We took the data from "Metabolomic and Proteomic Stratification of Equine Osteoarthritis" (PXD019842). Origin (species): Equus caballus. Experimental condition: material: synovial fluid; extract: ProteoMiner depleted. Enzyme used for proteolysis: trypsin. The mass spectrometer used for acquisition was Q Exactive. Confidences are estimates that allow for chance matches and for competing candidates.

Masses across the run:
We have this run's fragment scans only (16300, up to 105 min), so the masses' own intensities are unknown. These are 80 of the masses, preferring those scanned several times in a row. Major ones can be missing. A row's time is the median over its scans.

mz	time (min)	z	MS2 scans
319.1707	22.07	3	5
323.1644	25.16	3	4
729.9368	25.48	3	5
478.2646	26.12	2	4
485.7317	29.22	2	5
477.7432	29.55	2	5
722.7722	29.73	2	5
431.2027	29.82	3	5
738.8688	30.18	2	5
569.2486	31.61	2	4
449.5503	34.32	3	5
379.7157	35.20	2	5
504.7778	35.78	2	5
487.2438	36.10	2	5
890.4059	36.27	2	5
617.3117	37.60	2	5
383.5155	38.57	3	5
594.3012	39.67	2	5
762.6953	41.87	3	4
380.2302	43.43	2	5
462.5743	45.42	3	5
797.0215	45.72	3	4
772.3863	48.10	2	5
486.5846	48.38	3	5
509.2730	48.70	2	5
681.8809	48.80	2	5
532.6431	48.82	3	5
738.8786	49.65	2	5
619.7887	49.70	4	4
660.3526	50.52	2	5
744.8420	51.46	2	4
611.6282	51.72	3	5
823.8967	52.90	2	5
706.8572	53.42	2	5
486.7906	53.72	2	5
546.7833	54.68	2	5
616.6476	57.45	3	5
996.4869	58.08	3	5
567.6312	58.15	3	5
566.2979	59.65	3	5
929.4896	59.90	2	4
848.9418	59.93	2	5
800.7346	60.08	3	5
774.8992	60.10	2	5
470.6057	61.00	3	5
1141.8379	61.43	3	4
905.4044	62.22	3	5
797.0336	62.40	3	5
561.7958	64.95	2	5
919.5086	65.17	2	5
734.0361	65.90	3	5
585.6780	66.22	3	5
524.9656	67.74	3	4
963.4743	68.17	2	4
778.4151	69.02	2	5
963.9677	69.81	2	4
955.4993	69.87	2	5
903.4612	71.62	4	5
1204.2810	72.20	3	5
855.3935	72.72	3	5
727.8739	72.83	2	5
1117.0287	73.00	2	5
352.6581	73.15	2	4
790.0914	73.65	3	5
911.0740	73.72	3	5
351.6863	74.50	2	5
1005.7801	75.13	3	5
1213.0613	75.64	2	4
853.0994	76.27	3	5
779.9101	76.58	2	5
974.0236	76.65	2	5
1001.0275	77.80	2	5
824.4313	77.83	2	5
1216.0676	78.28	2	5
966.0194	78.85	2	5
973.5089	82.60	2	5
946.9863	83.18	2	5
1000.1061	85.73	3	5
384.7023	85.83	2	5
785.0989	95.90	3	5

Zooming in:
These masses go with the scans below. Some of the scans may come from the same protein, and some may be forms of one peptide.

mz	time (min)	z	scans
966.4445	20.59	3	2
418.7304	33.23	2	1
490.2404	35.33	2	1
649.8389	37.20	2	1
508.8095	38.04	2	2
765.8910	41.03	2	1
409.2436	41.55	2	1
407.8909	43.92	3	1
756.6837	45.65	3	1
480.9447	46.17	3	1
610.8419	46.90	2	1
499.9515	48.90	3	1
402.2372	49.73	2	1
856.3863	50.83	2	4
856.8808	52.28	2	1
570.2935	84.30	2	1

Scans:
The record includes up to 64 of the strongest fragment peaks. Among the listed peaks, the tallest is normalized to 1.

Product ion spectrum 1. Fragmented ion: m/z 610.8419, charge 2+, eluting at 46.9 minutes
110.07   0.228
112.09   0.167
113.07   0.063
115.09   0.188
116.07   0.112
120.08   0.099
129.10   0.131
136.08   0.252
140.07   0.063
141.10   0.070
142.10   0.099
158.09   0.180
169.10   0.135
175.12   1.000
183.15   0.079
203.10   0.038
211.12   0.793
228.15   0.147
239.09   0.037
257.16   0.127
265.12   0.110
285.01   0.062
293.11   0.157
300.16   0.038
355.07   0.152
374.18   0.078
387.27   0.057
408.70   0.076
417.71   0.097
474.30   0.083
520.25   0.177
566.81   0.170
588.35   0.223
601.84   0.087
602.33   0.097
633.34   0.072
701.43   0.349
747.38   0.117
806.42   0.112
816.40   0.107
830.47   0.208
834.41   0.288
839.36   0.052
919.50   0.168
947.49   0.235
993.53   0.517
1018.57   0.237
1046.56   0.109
Assignments: 112.09 Imm-R-NH3, 136.08 Imm-Y, 158.09 y1-NH3+, 175.12 y1+, 211.12 b2-NH3+, 228.15 b2+, 257.16 y2-NH3+, 265.12 internal-YE-CO, 293.11 internal-YE, 374.18 b3-NH3+, 387.27 y3+, 408.70 b7-H2O++, 417.71 b7++, 474.30 y4+, 520.25 b4+, 566.81 y9-NH3++, 588.35 y5+, 601.84 p-H2O++, 602.33 p-NH3++, 633.34 b5+, 701.43 y6+, 747.38 b6+, 806.42 a7+, 816.40 b7-H2O+, 830.47 y7+, 834.41 b7+, 919.50 a8+, 947.49 b8+, 993.53 y8+, 1018.57 a9+, 1046.56 b9+
Call: ARYEINSLVR
Match confidence: high
Other candidates: n/a
Protein: Aggrecan core protein (ACAN, F7C3C6)

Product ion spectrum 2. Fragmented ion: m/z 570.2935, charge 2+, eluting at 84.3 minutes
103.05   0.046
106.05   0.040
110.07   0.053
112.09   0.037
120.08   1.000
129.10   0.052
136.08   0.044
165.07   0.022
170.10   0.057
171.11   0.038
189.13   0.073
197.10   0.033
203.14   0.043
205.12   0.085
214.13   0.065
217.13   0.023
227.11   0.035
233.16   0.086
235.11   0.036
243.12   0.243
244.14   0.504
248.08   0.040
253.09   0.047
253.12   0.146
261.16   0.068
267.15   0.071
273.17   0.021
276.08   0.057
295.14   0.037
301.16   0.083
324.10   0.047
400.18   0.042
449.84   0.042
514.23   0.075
Assignments: 106.05 y1+, 120.08 Imm-F, 171.11 b2+, 235.11 y2-H2O+, 253.12 y2+, 267.15 b3-H2O+, 295.14 internal-FF, 400.18 b4+, 514.23 y4+
Call: IGNDLLNFFS
Match confidence: high
Other candidates: n/a
Protein: Apolipoprotein A-II (APOA2, P83704)

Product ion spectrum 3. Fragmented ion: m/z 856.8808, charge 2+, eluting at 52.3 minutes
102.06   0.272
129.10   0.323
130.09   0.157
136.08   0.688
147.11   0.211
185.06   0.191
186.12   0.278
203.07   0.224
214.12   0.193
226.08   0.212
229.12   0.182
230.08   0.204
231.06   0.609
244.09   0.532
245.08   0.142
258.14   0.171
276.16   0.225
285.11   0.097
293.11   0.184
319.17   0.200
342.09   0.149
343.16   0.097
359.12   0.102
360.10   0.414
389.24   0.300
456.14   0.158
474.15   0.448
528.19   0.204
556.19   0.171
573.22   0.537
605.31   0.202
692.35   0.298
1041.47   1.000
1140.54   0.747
Assignments: 102.06 Imm-E, 129.10 y1-H2O+, 130.09 y1-NH3+, 136.08 Imm-Y, 147.11 y1+, 186.12 internal-NV-CO, 203.07 a2+, 214.12 internal-NV, 226.08 internal-EN-H2O, 231.06 b2+, 244.09 internal-EN, 245.08 internal-N(deam)E, 258.14 y2-H2O+, 276.16 y2+, 293.11 internal-EY, 342.09 b3-H2O+, 343.16 internal-ENV, 359.12 internal-N(deam)EN, 360.10 b3+, 389.24 y3+, 456.14 b4-H2O+, 474.15 b4+, 556.19 b5-NH3+, 573.22 b5+, 605.31 y5+, 692.35 y6+, 1041.47 y9+, 1140.54 y10+
Call: DN(deam)ENVVGEYSSELEK
Match confidence: fairly high
Other candidates: n/a
Protein: Fibrinogen beta chain (FGB, F6PH38)

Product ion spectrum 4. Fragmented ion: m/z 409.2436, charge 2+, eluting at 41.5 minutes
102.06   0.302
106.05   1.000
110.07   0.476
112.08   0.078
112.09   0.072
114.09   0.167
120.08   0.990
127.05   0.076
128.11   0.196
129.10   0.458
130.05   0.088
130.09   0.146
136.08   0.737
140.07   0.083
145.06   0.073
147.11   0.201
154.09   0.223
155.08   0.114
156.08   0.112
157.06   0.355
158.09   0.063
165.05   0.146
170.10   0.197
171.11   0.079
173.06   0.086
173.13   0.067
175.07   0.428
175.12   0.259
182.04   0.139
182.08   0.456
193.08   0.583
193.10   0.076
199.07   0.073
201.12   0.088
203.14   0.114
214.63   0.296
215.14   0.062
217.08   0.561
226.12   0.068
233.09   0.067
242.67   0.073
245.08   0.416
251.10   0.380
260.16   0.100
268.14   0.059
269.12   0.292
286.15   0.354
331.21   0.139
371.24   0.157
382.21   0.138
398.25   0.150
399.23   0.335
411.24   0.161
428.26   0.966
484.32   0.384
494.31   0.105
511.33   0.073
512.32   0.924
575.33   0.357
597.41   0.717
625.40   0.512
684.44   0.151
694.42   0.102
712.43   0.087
Assignments: 102.06 a1+, 106.05 y1+, 112.09 Imm-R-NH3, 175.07 y2-H2O+, 193.08 y2+, 268.14 b2-H2O+, 269.12 b2-NH3+, 286.15 b2+, 371.24 a3+, 382.21 b3-NH3+, 399.23 b3+, 484.32 a4+, 494.31 b4-H2O+, 512.32 b4+, 597.41 a5+, 625.40 b5+, 684.44 a6+, 694.42 b6-H2O+, 712.43 b6+
Call: ERILLSS
Match confidence: fairly high
Other candidates: n/a
Protein: Albumin (ALB, P35747)

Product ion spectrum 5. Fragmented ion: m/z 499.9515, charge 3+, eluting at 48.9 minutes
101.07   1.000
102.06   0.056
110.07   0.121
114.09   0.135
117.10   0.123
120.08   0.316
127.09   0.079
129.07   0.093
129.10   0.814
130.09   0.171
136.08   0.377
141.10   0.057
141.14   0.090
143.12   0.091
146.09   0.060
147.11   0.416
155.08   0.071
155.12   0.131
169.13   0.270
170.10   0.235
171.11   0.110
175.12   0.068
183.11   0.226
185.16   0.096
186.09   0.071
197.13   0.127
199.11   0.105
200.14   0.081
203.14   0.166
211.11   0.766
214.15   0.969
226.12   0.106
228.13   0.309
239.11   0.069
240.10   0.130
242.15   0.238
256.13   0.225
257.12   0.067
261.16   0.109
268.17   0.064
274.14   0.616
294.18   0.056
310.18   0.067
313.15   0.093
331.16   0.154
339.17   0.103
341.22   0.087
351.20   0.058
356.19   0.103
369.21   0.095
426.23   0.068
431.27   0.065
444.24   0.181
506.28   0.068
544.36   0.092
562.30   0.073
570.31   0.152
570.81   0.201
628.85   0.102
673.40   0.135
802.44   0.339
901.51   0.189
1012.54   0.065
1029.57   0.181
Assignments: 101.07 a1+, 102.06 Imm-E, 129.07 b1+, 129.10 y1-H2O+, 130.09 y1-NH3+, 147.11 y1+, 214.15 a2+, 242.15 b2+, 341.22 b3+, 356.19 internal-VQQ, 431.27 y3+, 506.28 y8-H2O++, 544.36 y4+, 570.31 y9-H2O++, 570.81 y9-NH3++, 628.85 y10++, 673.40 y5+, 802.44 y6+, 901.51 y7+, 1012.54 y8-NH3+, 1029.57 y8+
Call: (cam)-ALVQQVEELRQK
Match confidence: fairly high
Other candidates: n/a
Protein: Apolipoprotein A-IV (APOA4, A0A5F5PEE6)

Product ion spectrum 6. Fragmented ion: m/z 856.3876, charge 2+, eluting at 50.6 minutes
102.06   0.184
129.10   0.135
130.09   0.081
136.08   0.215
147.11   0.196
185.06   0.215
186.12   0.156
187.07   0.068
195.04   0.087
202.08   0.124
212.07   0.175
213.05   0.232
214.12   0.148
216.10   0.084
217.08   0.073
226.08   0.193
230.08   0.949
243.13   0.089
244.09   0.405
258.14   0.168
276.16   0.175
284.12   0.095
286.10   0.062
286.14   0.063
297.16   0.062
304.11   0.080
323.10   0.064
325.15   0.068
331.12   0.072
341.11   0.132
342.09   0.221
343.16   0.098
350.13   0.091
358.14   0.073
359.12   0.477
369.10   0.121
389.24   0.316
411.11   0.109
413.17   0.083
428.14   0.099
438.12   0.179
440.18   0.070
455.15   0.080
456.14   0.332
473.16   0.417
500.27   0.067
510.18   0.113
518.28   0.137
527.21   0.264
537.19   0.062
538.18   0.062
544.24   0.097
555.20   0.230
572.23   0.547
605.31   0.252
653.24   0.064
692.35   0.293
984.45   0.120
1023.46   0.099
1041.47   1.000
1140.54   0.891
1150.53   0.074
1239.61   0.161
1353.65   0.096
Relative to scan 3, this peptide measures about 0.99 Da lighter. Shared peaks include that scan's y1+, y2+, y3+, y5+, y6+, y9+ and y10+. Shifted by that mass: that scan's b2+ to 230.08, b3+ to 359.12, b4+ to 473.16, b5+ to 572.23.
Assignments: 102.06 Imm-E, 129.10 y1-H2O+, 130.09 y1-NH3+, 136.08 Imm-Y, 147.11 y1+, 186.12 internal-NV-CO, 187.07 internal-GE, 202.08 a2+, 212.07 b2-H2O+, 213.05 b2-NH3+, 214.12 internal-NV, 216.10 internal-NE-CO, 217.08 internal-SE, 226.08 internal-NE-H2O, 230.08 b2+, 243.13 internal-EL, 244.09 internal-NE, 258.14 y2-H2O+, 276.16 y2+, 286.10 internal-SSE-H2O, 286.14 internal-VGE, 304.11 internal-SSE, 325.15 internal-ENV-H2O, 331.12 a3+, 341.11 b3-H2O+, 342.09 b3-NH3+, 343.16 internal-ENV, 350.13 internal-GEY, 358.14 internal-NEN, 359.12 b3+, 389.24 y3+, 455.15 b4-H2O+, 456.14 b4-NH3+, 473.16 b4+, 500.27 y4-H2O+, 518.28 y4+, 544.24 a5+, 555.20 b5-NH3+, 572.23 b5+, 605.31 y5+, 692.35 y6+, 984.45 y8+, 1023.46 y9-H2O+, 1041.47 y9+, 1140.54 y10+, 1239.61 y11+, 1353.65 y12+
Call: DNENVVGEYSSELEK
Match confidence: high
Other candidates: n/a
Protein: Fibrinogen beta chain (FGB, F6PH38)

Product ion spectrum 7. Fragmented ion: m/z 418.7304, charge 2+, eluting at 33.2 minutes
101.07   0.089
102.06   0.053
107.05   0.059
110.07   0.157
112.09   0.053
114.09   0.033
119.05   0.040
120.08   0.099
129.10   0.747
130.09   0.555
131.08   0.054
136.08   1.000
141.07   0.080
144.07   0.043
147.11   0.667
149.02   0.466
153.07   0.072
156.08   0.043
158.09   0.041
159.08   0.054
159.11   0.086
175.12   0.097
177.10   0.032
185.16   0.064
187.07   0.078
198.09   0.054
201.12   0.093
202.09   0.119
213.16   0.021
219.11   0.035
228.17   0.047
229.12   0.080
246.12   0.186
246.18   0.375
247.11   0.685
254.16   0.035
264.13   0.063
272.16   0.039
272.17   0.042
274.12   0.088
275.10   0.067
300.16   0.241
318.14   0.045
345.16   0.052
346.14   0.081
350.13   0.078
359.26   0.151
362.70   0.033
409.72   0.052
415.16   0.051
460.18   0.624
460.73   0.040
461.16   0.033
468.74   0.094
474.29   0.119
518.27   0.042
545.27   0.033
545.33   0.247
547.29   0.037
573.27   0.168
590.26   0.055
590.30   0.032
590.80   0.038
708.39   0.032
Assignments: 101.07 a1+, 129.10 y1-H2O+, 130.09 y1-NH3+, 136.08 Imm-Y, 147.11 y1+, 159.08 internal-AD-CO, 185.16 internal-IV-CO, 187.07 internal-AD, 201.12 internal-DI-CO, 213.16 internal-IV, 228.17 y2-H2O+, 229.12 internal-DI, 246.18 y2+, 264.13 a2+, 274.12 b2-H2O+, 275.10 b2-NH3+, 300.16 internal-ADI, 345.16 b3-H2O+, 346.14 b3-NH3+, 350.13 internal-YAD, 359.26 y3+, 409.72 p-H2O++, 460.18 b4-H2O+, 474.29 y4+, 545.33 y5+, 573.27 b5-H2O+, 708.39 y6+
Call: QYADIVK
Match confidence: high
Other candidates: n/a
Protein: Monocyte differentiation antigen CD14 (CD14, Q9TTT3)

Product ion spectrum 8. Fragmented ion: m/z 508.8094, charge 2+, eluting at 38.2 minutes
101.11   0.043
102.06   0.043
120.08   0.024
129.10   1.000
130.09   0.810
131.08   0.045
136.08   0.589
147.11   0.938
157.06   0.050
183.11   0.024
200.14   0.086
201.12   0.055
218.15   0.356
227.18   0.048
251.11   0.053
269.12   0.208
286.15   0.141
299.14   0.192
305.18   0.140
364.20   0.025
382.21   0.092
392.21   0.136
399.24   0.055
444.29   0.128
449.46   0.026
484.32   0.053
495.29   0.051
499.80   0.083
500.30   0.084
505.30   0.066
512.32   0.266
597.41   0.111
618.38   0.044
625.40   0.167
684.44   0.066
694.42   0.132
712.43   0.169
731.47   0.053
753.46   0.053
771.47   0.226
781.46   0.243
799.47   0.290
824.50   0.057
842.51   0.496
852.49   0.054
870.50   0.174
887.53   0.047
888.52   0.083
Compared with scan 4, the neutral mass is about 199.13 Da heavier. Recurring here: that scan's b2+, b3+, b4+, b5+ and b6+. Shifted by that mass: scan 4's y1+ to 305.18 (y3+ here), y2+ to 392.21 (y4+ here).
Assignments: 101.11 Imm-K, 102.06 a1+, 129.10 y1-H2O+, 130.09 y1-NH3+, 147.11 y1+, 200.14 y2-H2O+, 201.12 y2-NH3+, 218.15 y2+, 227.18 internal-IL, 269.12 b2-NH3+, 286.15 b2+, 305.18 y3+, 382.21 b3-NH3+, 392.21 y4+, 399.24 b3+, 444.29 y8++, 484.32 a4+, 495.29 b4-NH3+, 499.80 p-H2O++, 500.30 p-H2O++ isotope, 505.30 y5+, 512.32 b4+, 597.41 a5+, 618.38 y6+, 625.40 b5+, 684.44 a6+, 694.42 b6-H2O+, 712.43 b6+, 731.47 y7+, 771.47 a7+, 781.46 b7-H2O+, 799.47 b7+, 842.51 a8+, 852.49 b8-H2O+, 870.50 b8+
Call: ERILLSSAK
Match confidence: high
Other candidates: n/a
Protein: Albumin (ALB, P35747)

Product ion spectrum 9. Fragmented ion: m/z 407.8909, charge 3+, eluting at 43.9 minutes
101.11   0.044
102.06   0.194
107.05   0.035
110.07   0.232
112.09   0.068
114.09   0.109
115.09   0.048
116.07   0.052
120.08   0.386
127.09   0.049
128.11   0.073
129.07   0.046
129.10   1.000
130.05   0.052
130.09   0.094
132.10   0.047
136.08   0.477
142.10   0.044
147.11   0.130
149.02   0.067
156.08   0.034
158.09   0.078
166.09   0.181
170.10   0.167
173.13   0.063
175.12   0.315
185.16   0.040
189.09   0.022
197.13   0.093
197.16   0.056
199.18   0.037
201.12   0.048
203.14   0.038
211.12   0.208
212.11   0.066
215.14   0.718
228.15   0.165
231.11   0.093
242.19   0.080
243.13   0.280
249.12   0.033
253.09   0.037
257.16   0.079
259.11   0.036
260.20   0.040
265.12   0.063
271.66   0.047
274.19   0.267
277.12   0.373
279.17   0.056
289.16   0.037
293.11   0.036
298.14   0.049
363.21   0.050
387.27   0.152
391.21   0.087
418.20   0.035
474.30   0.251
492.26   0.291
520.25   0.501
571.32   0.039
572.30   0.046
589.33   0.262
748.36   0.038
Compared with scan 1, the neutral mass is about 0.98 Da heavier. The peaks in common include that scan's b2+, b4+, y1+, y3+ and y4+. Moved by the same mass, divided by the ion's charge: that scan's b6+ to 748.36, b7++ to 418.20, y5+ to 589.33.
Assignments: 102.06 Imm-E, 112.09 Imm-R-NH3, 136.08 Imm-Y, 158.09 y1-NH3+, 175.12 y1+, 211.12 b2-NH3+, 228.15 b2+, 257.16 y2-NH3+, 274.19 y2+, 363.21 a3+, 387.27 y3+, 391.21 b3+, 418.20 b7++, 474.30 y4+, 492.26 a4+, 520.25 b4+, 571.32 y5-H2O+, 572.30 y5-NH3+, 589.33 y5+, 748.36 b6+
Call: ARYEIN(deam)SLVR
Match confidence: high
Other candidates: n/a
Protein: Aggrecan core protein (ACAN, F7C3C6)

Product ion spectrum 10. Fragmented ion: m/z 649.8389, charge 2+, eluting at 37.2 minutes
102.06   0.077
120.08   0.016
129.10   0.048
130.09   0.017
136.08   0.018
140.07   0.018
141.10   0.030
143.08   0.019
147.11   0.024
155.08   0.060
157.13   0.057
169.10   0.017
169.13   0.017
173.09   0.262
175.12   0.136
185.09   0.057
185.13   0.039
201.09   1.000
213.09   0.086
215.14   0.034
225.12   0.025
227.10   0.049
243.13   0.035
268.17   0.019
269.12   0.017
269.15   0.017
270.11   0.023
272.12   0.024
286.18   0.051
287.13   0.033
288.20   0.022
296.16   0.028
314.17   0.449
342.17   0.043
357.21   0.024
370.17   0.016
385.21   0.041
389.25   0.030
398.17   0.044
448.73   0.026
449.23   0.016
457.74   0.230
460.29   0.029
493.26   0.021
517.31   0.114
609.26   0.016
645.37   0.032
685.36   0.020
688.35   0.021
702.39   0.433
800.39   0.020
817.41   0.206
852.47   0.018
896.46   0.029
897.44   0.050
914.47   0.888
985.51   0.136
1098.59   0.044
Assignments: 102.06 Imm-E, 141.10 internal-AP-CO, 157.13 internal-LA-CO, 169.10 internal-AP, 173.09 a2+, 175.12 y1+, 185.09 internal-PD-CO, 185.13 internal-LA, 201.09 b2+, 213.09 internal-PD, 215.14 internal-TL, 225.12 internal-EL-H2O, 243.13 internal-EL, 270.11 internal-PDG, 286.18 a3+, 288.20 y2+, 296.16 b3-H2O+, 314.17 b3+, 357.21 a4+, 385.21 b4+, 389.25 y3+, 398.17 internal-PDGQ, 448.73 y9-H2O++, 449.23 y9-NH3++, 457.74 y9++, 460.29 y4+, 493.26 y10++, 517.31 y5+, 645.37 y6+, 685.36 y7-NH3+, 702.39 y7+, 800.39 y8-NH3+, 817.41 y8+, 896.46 y9-H2O+, 897.44 y9-NH3+, 914.47 y9+, 985.51 y10+, 1098.59 y11+
Call: AELAPDGQGATLR
Match confidence: high
Other candidates: n/a
Protein: BPI fold containing family A member 2 (BPIFA2, F7DU87)

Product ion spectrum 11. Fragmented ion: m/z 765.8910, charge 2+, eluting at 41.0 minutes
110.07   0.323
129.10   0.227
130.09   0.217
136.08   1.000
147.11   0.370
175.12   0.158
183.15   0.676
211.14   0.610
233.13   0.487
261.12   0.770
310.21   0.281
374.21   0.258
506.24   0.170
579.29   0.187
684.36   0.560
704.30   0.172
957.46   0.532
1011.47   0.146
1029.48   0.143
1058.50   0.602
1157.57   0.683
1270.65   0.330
Assignments: 129.10 y1-H2O+, 130.09 y1-NH3+, 136.08 Imm-Y, 147.11 y1+, 183.15 internal-PI-CO, 211.14 internal-PI, 233.13 a2+, 261.12 b2+, 310.21 internal-PIV, 374.21 b3+, 579.29 y11++, 684.36 y13++, 704.30 y7+, 957.46 y9+, 1058.50 y10+, 1157.57 y11+, 1270.65 y12+
Call: YPIVTPRPAC(cam)GGDK
Match confidence: high
Other candidates: n/a
Protein: Aggrecan core protein (ACAN, F7C3C6)

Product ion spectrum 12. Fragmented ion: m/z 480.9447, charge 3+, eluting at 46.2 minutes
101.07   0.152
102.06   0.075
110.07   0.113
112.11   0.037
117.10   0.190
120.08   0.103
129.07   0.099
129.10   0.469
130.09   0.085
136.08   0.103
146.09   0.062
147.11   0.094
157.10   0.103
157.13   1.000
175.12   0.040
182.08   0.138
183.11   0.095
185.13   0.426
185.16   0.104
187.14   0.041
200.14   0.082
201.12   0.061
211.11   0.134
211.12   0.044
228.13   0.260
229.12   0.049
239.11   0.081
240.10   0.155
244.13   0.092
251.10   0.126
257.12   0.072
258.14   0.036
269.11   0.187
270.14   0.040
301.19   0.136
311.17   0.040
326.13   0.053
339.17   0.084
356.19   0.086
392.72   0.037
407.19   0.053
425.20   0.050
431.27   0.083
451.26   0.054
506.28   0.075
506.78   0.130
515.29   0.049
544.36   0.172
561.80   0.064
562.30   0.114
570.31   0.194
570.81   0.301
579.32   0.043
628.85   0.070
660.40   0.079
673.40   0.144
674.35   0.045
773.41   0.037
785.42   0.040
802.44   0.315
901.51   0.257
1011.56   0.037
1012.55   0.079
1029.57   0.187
Compared with scan 5, the neutral mass is about 57.02 Da lighter. The peaks in common include scan 5's y1+, y3+, y4+, y5+, y6+, y7+, y8+ and y10++. Shifted by that mass: that scan's b2+ to 185.13.
Assignments: 101.07 Imm-Q, 102.06 Imm-E, 129.10 y1-H2O+, 130.09 y1-NH3+, 147.11 y1+, 157.13 a2+, 185.13 b2+, 200.14 internal-VQ-CO, 201.12 internal-VE-CO, 211.11 internal-VE-H2O, 228.13 internal-VQ, 229.12 internal-VE, 257.12 internal-QQ, 258.14 y2-NH3+, 356.19 internal-VQQ, 392.72 y6-H2O++, 431.27 y3+, 451.26 y7++, 506.28 y8-H2O++, 506.78 y8-NH3++, 515.29 y8++, 544.36 y4+, 570.31 y9-H2O++, 570.81 y9-NH3++, 579.32 y9++, 628.85 y10++, 673.40 y5+, 785.42 y6-NH3+, 802.44 y6+, 901.51 y7+, 1011.56 y8-H2O+, 1012.55 y8-NH3+, 1029.57 y8+
Call: ALVQQVEELRQK
Match confidence: high
Other candidates: n/a
Protein: Apolipoprotein A-IV (APOA4, A0A5F5PEE6)

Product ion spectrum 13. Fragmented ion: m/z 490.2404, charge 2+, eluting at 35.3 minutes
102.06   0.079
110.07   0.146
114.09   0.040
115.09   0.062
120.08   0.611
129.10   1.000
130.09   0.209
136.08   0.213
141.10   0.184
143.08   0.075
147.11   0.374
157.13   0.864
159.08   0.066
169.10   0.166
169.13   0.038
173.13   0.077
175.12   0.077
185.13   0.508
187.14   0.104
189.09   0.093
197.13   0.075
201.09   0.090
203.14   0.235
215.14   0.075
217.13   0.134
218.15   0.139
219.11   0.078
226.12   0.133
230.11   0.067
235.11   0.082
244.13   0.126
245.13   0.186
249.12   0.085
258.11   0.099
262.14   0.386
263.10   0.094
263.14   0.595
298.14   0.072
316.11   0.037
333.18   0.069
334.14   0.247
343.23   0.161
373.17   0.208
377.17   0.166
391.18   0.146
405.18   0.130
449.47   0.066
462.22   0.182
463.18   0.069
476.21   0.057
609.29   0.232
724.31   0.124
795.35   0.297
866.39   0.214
Assignments: 102.06 Imm-E, 115.09 internal-AA-CO, 120.08 Imm-F, 129.10 y1-H2O+, 130.09 y1-NH3+, 143.08 internal-AA, 147.11 y1+, 157.13 a2+, 185.13 b2+, 201.09 internal-AE, 219.11 internal-FA, 235.11 internal-DF-CO, 244.13 y2-H2O+, 258.11 internal-AAD, 262.14 y2+, 263.10 internal-DF, 316.11 internal-AED, 334.14 internal-ADF, 373.17 y3-H2O+, 391.18 y3+, 405.18 internal-AADF, 462.22 y4+, 463.18 internal-DFAE, 609.29 y5+, 724.31 y6+, 795.35 y7+, 866.39 y8+
Call: LAADFAEDK
Match confidence: high
Other candidates: n/a
Protein: Albumin (ALB, P35747)

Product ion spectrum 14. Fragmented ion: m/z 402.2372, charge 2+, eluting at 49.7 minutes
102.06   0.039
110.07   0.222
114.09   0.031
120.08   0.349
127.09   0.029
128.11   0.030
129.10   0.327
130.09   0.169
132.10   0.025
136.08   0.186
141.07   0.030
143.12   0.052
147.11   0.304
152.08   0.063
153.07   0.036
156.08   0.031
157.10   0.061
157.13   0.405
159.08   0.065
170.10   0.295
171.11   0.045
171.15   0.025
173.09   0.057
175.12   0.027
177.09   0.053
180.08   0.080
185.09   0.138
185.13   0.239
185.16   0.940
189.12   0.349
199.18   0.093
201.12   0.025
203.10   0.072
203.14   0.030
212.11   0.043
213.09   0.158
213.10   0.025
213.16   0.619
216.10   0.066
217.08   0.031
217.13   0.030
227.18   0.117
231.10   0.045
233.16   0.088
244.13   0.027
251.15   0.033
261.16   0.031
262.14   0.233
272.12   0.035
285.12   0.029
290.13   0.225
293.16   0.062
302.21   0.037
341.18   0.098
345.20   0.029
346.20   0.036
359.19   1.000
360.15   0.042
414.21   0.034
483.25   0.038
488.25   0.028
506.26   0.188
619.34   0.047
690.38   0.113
Assignments: 120.08 Imm-F, 129.10 y1-H2O+, 130.09 y1-NH3+, 147.11 y1+, 157.13 a2+, 185.13 b2+, 244.13 y2-H2O+, 262.14 y2+, 341.18 y3-H2O+, 359.19 y3+, 360.15 internal-FPD, 488.25 y4-H2O+, 506.26 y4+, 619.34 y5+, 690.38 y6+
Call: LALFPDK
Match confidence: high
Other candidates: n/a
Protein: Neuroblastoma suppressor of tumorigenicity 1 (NBL1, A0A9L0S7A9)

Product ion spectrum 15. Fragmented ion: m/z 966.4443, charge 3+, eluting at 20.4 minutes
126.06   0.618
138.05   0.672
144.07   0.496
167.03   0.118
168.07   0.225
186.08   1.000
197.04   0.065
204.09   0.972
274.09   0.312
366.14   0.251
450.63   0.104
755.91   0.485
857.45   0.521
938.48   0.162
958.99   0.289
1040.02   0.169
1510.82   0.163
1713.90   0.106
Assignments: none made
Call: unassigned

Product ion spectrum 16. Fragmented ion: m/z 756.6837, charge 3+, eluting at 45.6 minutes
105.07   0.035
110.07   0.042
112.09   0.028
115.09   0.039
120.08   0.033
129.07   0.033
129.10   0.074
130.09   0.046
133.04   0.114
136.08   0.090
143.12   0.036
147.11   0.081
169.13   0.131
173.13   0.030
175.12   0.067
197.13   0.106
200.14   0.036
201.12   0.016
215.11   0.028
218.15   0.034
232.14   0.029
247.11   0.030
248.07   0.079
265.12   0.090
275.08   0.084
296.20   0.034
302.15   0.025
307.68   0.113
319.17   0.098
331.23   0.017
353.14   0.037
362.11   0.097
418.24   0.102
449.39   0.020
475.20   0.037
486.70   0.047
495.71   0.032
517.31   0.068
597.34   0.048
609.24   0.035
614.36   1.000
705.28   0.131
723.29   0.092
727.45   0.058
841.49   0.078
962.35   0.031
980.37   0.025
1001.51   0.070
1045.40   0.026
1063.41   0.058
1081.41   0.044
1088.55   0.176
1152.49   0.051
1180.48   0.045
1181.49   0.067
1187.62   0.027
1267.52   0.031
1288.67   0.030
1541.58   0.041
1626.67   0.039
Assignments: 112.09 Imm-R-NH3, 133.04 Imm-C(cam), 136.08 Imm-Y, 169.13 internal-PV-CO, 173.13 internal-TV-CO, 175.12 y1+, 197.13 internal-PV, 201.12 internal-TV, 215.11 y2-NH3+, 232.14 y2+, 248.07 internal-SC(cam), 265.12 a2+, 275.08 internal-C(cam)N, 296.20 internal-PVV, 302.15 y3-NH3+, 307.68 y6++, 319.17 y3+, 353.14 b5-H2O++, 362.11 internal-SC(cam)N, 418.24 y4+, 475.20 internal-SC(cam)NI, 517.31 y5+, 597.34 y6-NH3+, 609.24 b4+, 614.36 y6+, 705.28 b5-H2O+, 723.29 b5+, 727.45 y7+, 841.49 y8+, 962.35 b7-H2O+, 980.37 b7+, 1001.51 y9+, 1063.41 b8-H2O+, 1081.41 b8+, 1088.55 y10+, 1152.49 a9+, 1180.48 b9+, 1187.62 y11+, 1267.52 b10+, 1288.67 y12+, 1541.58 b12+
Call: EYC(cam)RNPC(cam)TVSC(cam)NIPVVSGR
Match confidence: high
Other candidates: n/a
Protein: Fibrinogen beta chain (FGB, F6PH38)

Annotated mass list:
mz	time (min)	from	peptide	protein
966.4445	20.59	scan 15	unknown	-
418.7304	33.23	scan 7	QYADIVK	CD14
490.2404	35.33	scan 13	LAADFAEDK	ALB
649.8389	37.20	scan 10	AELAPDGQGATLR	BPIFA2
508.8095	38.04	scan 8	ERILLSSAK	ALB
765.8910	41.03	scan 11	YPIVTPRPAC(cam)GGDK	ACAN
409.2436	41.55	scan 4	ERILLSS	ALB
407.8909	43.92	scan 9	ARYEIN(deam)SLVR	ACAN
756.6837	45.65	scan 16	EYC(cam)RNPC(cam)TVSC(cam)NIPVVSGR	FGB
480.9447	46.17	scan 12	ALVQQVEELRQK	APOA4
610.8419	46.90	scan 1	ARYEINSLVR	ACAN
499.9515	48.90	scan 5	(cam)-ALVQQVEELRQK	APOA4
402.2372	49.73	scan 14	LALFPDK	NBL1
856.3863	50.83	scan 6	DNENVVGEYSSELEK	FGB
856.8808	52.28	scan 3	DN(deam)ENVVGEYSSELEK	FGB
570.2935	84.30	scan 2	IGNDLLNFFS	APOA2

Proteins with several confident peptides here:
- Scans 1, 9 and 11: 2 peptides of Aggrecan core protein (ACAN, F7C3C6). These scans cover residues 640-653 and 2599-2608 of its 2665 residues.
- Scans 3, 6 and 16: 2 peptides of Fibrinogen beta chain (FGB, F6PH38). These scans cover residues 168-182 and 225-243 of its 495 residues.
- Scans 4, 8 and 13: 3 peptides of Albumin (ALB, P35747). These scans cover residues 210-218 and 328-336 of its 607 residues.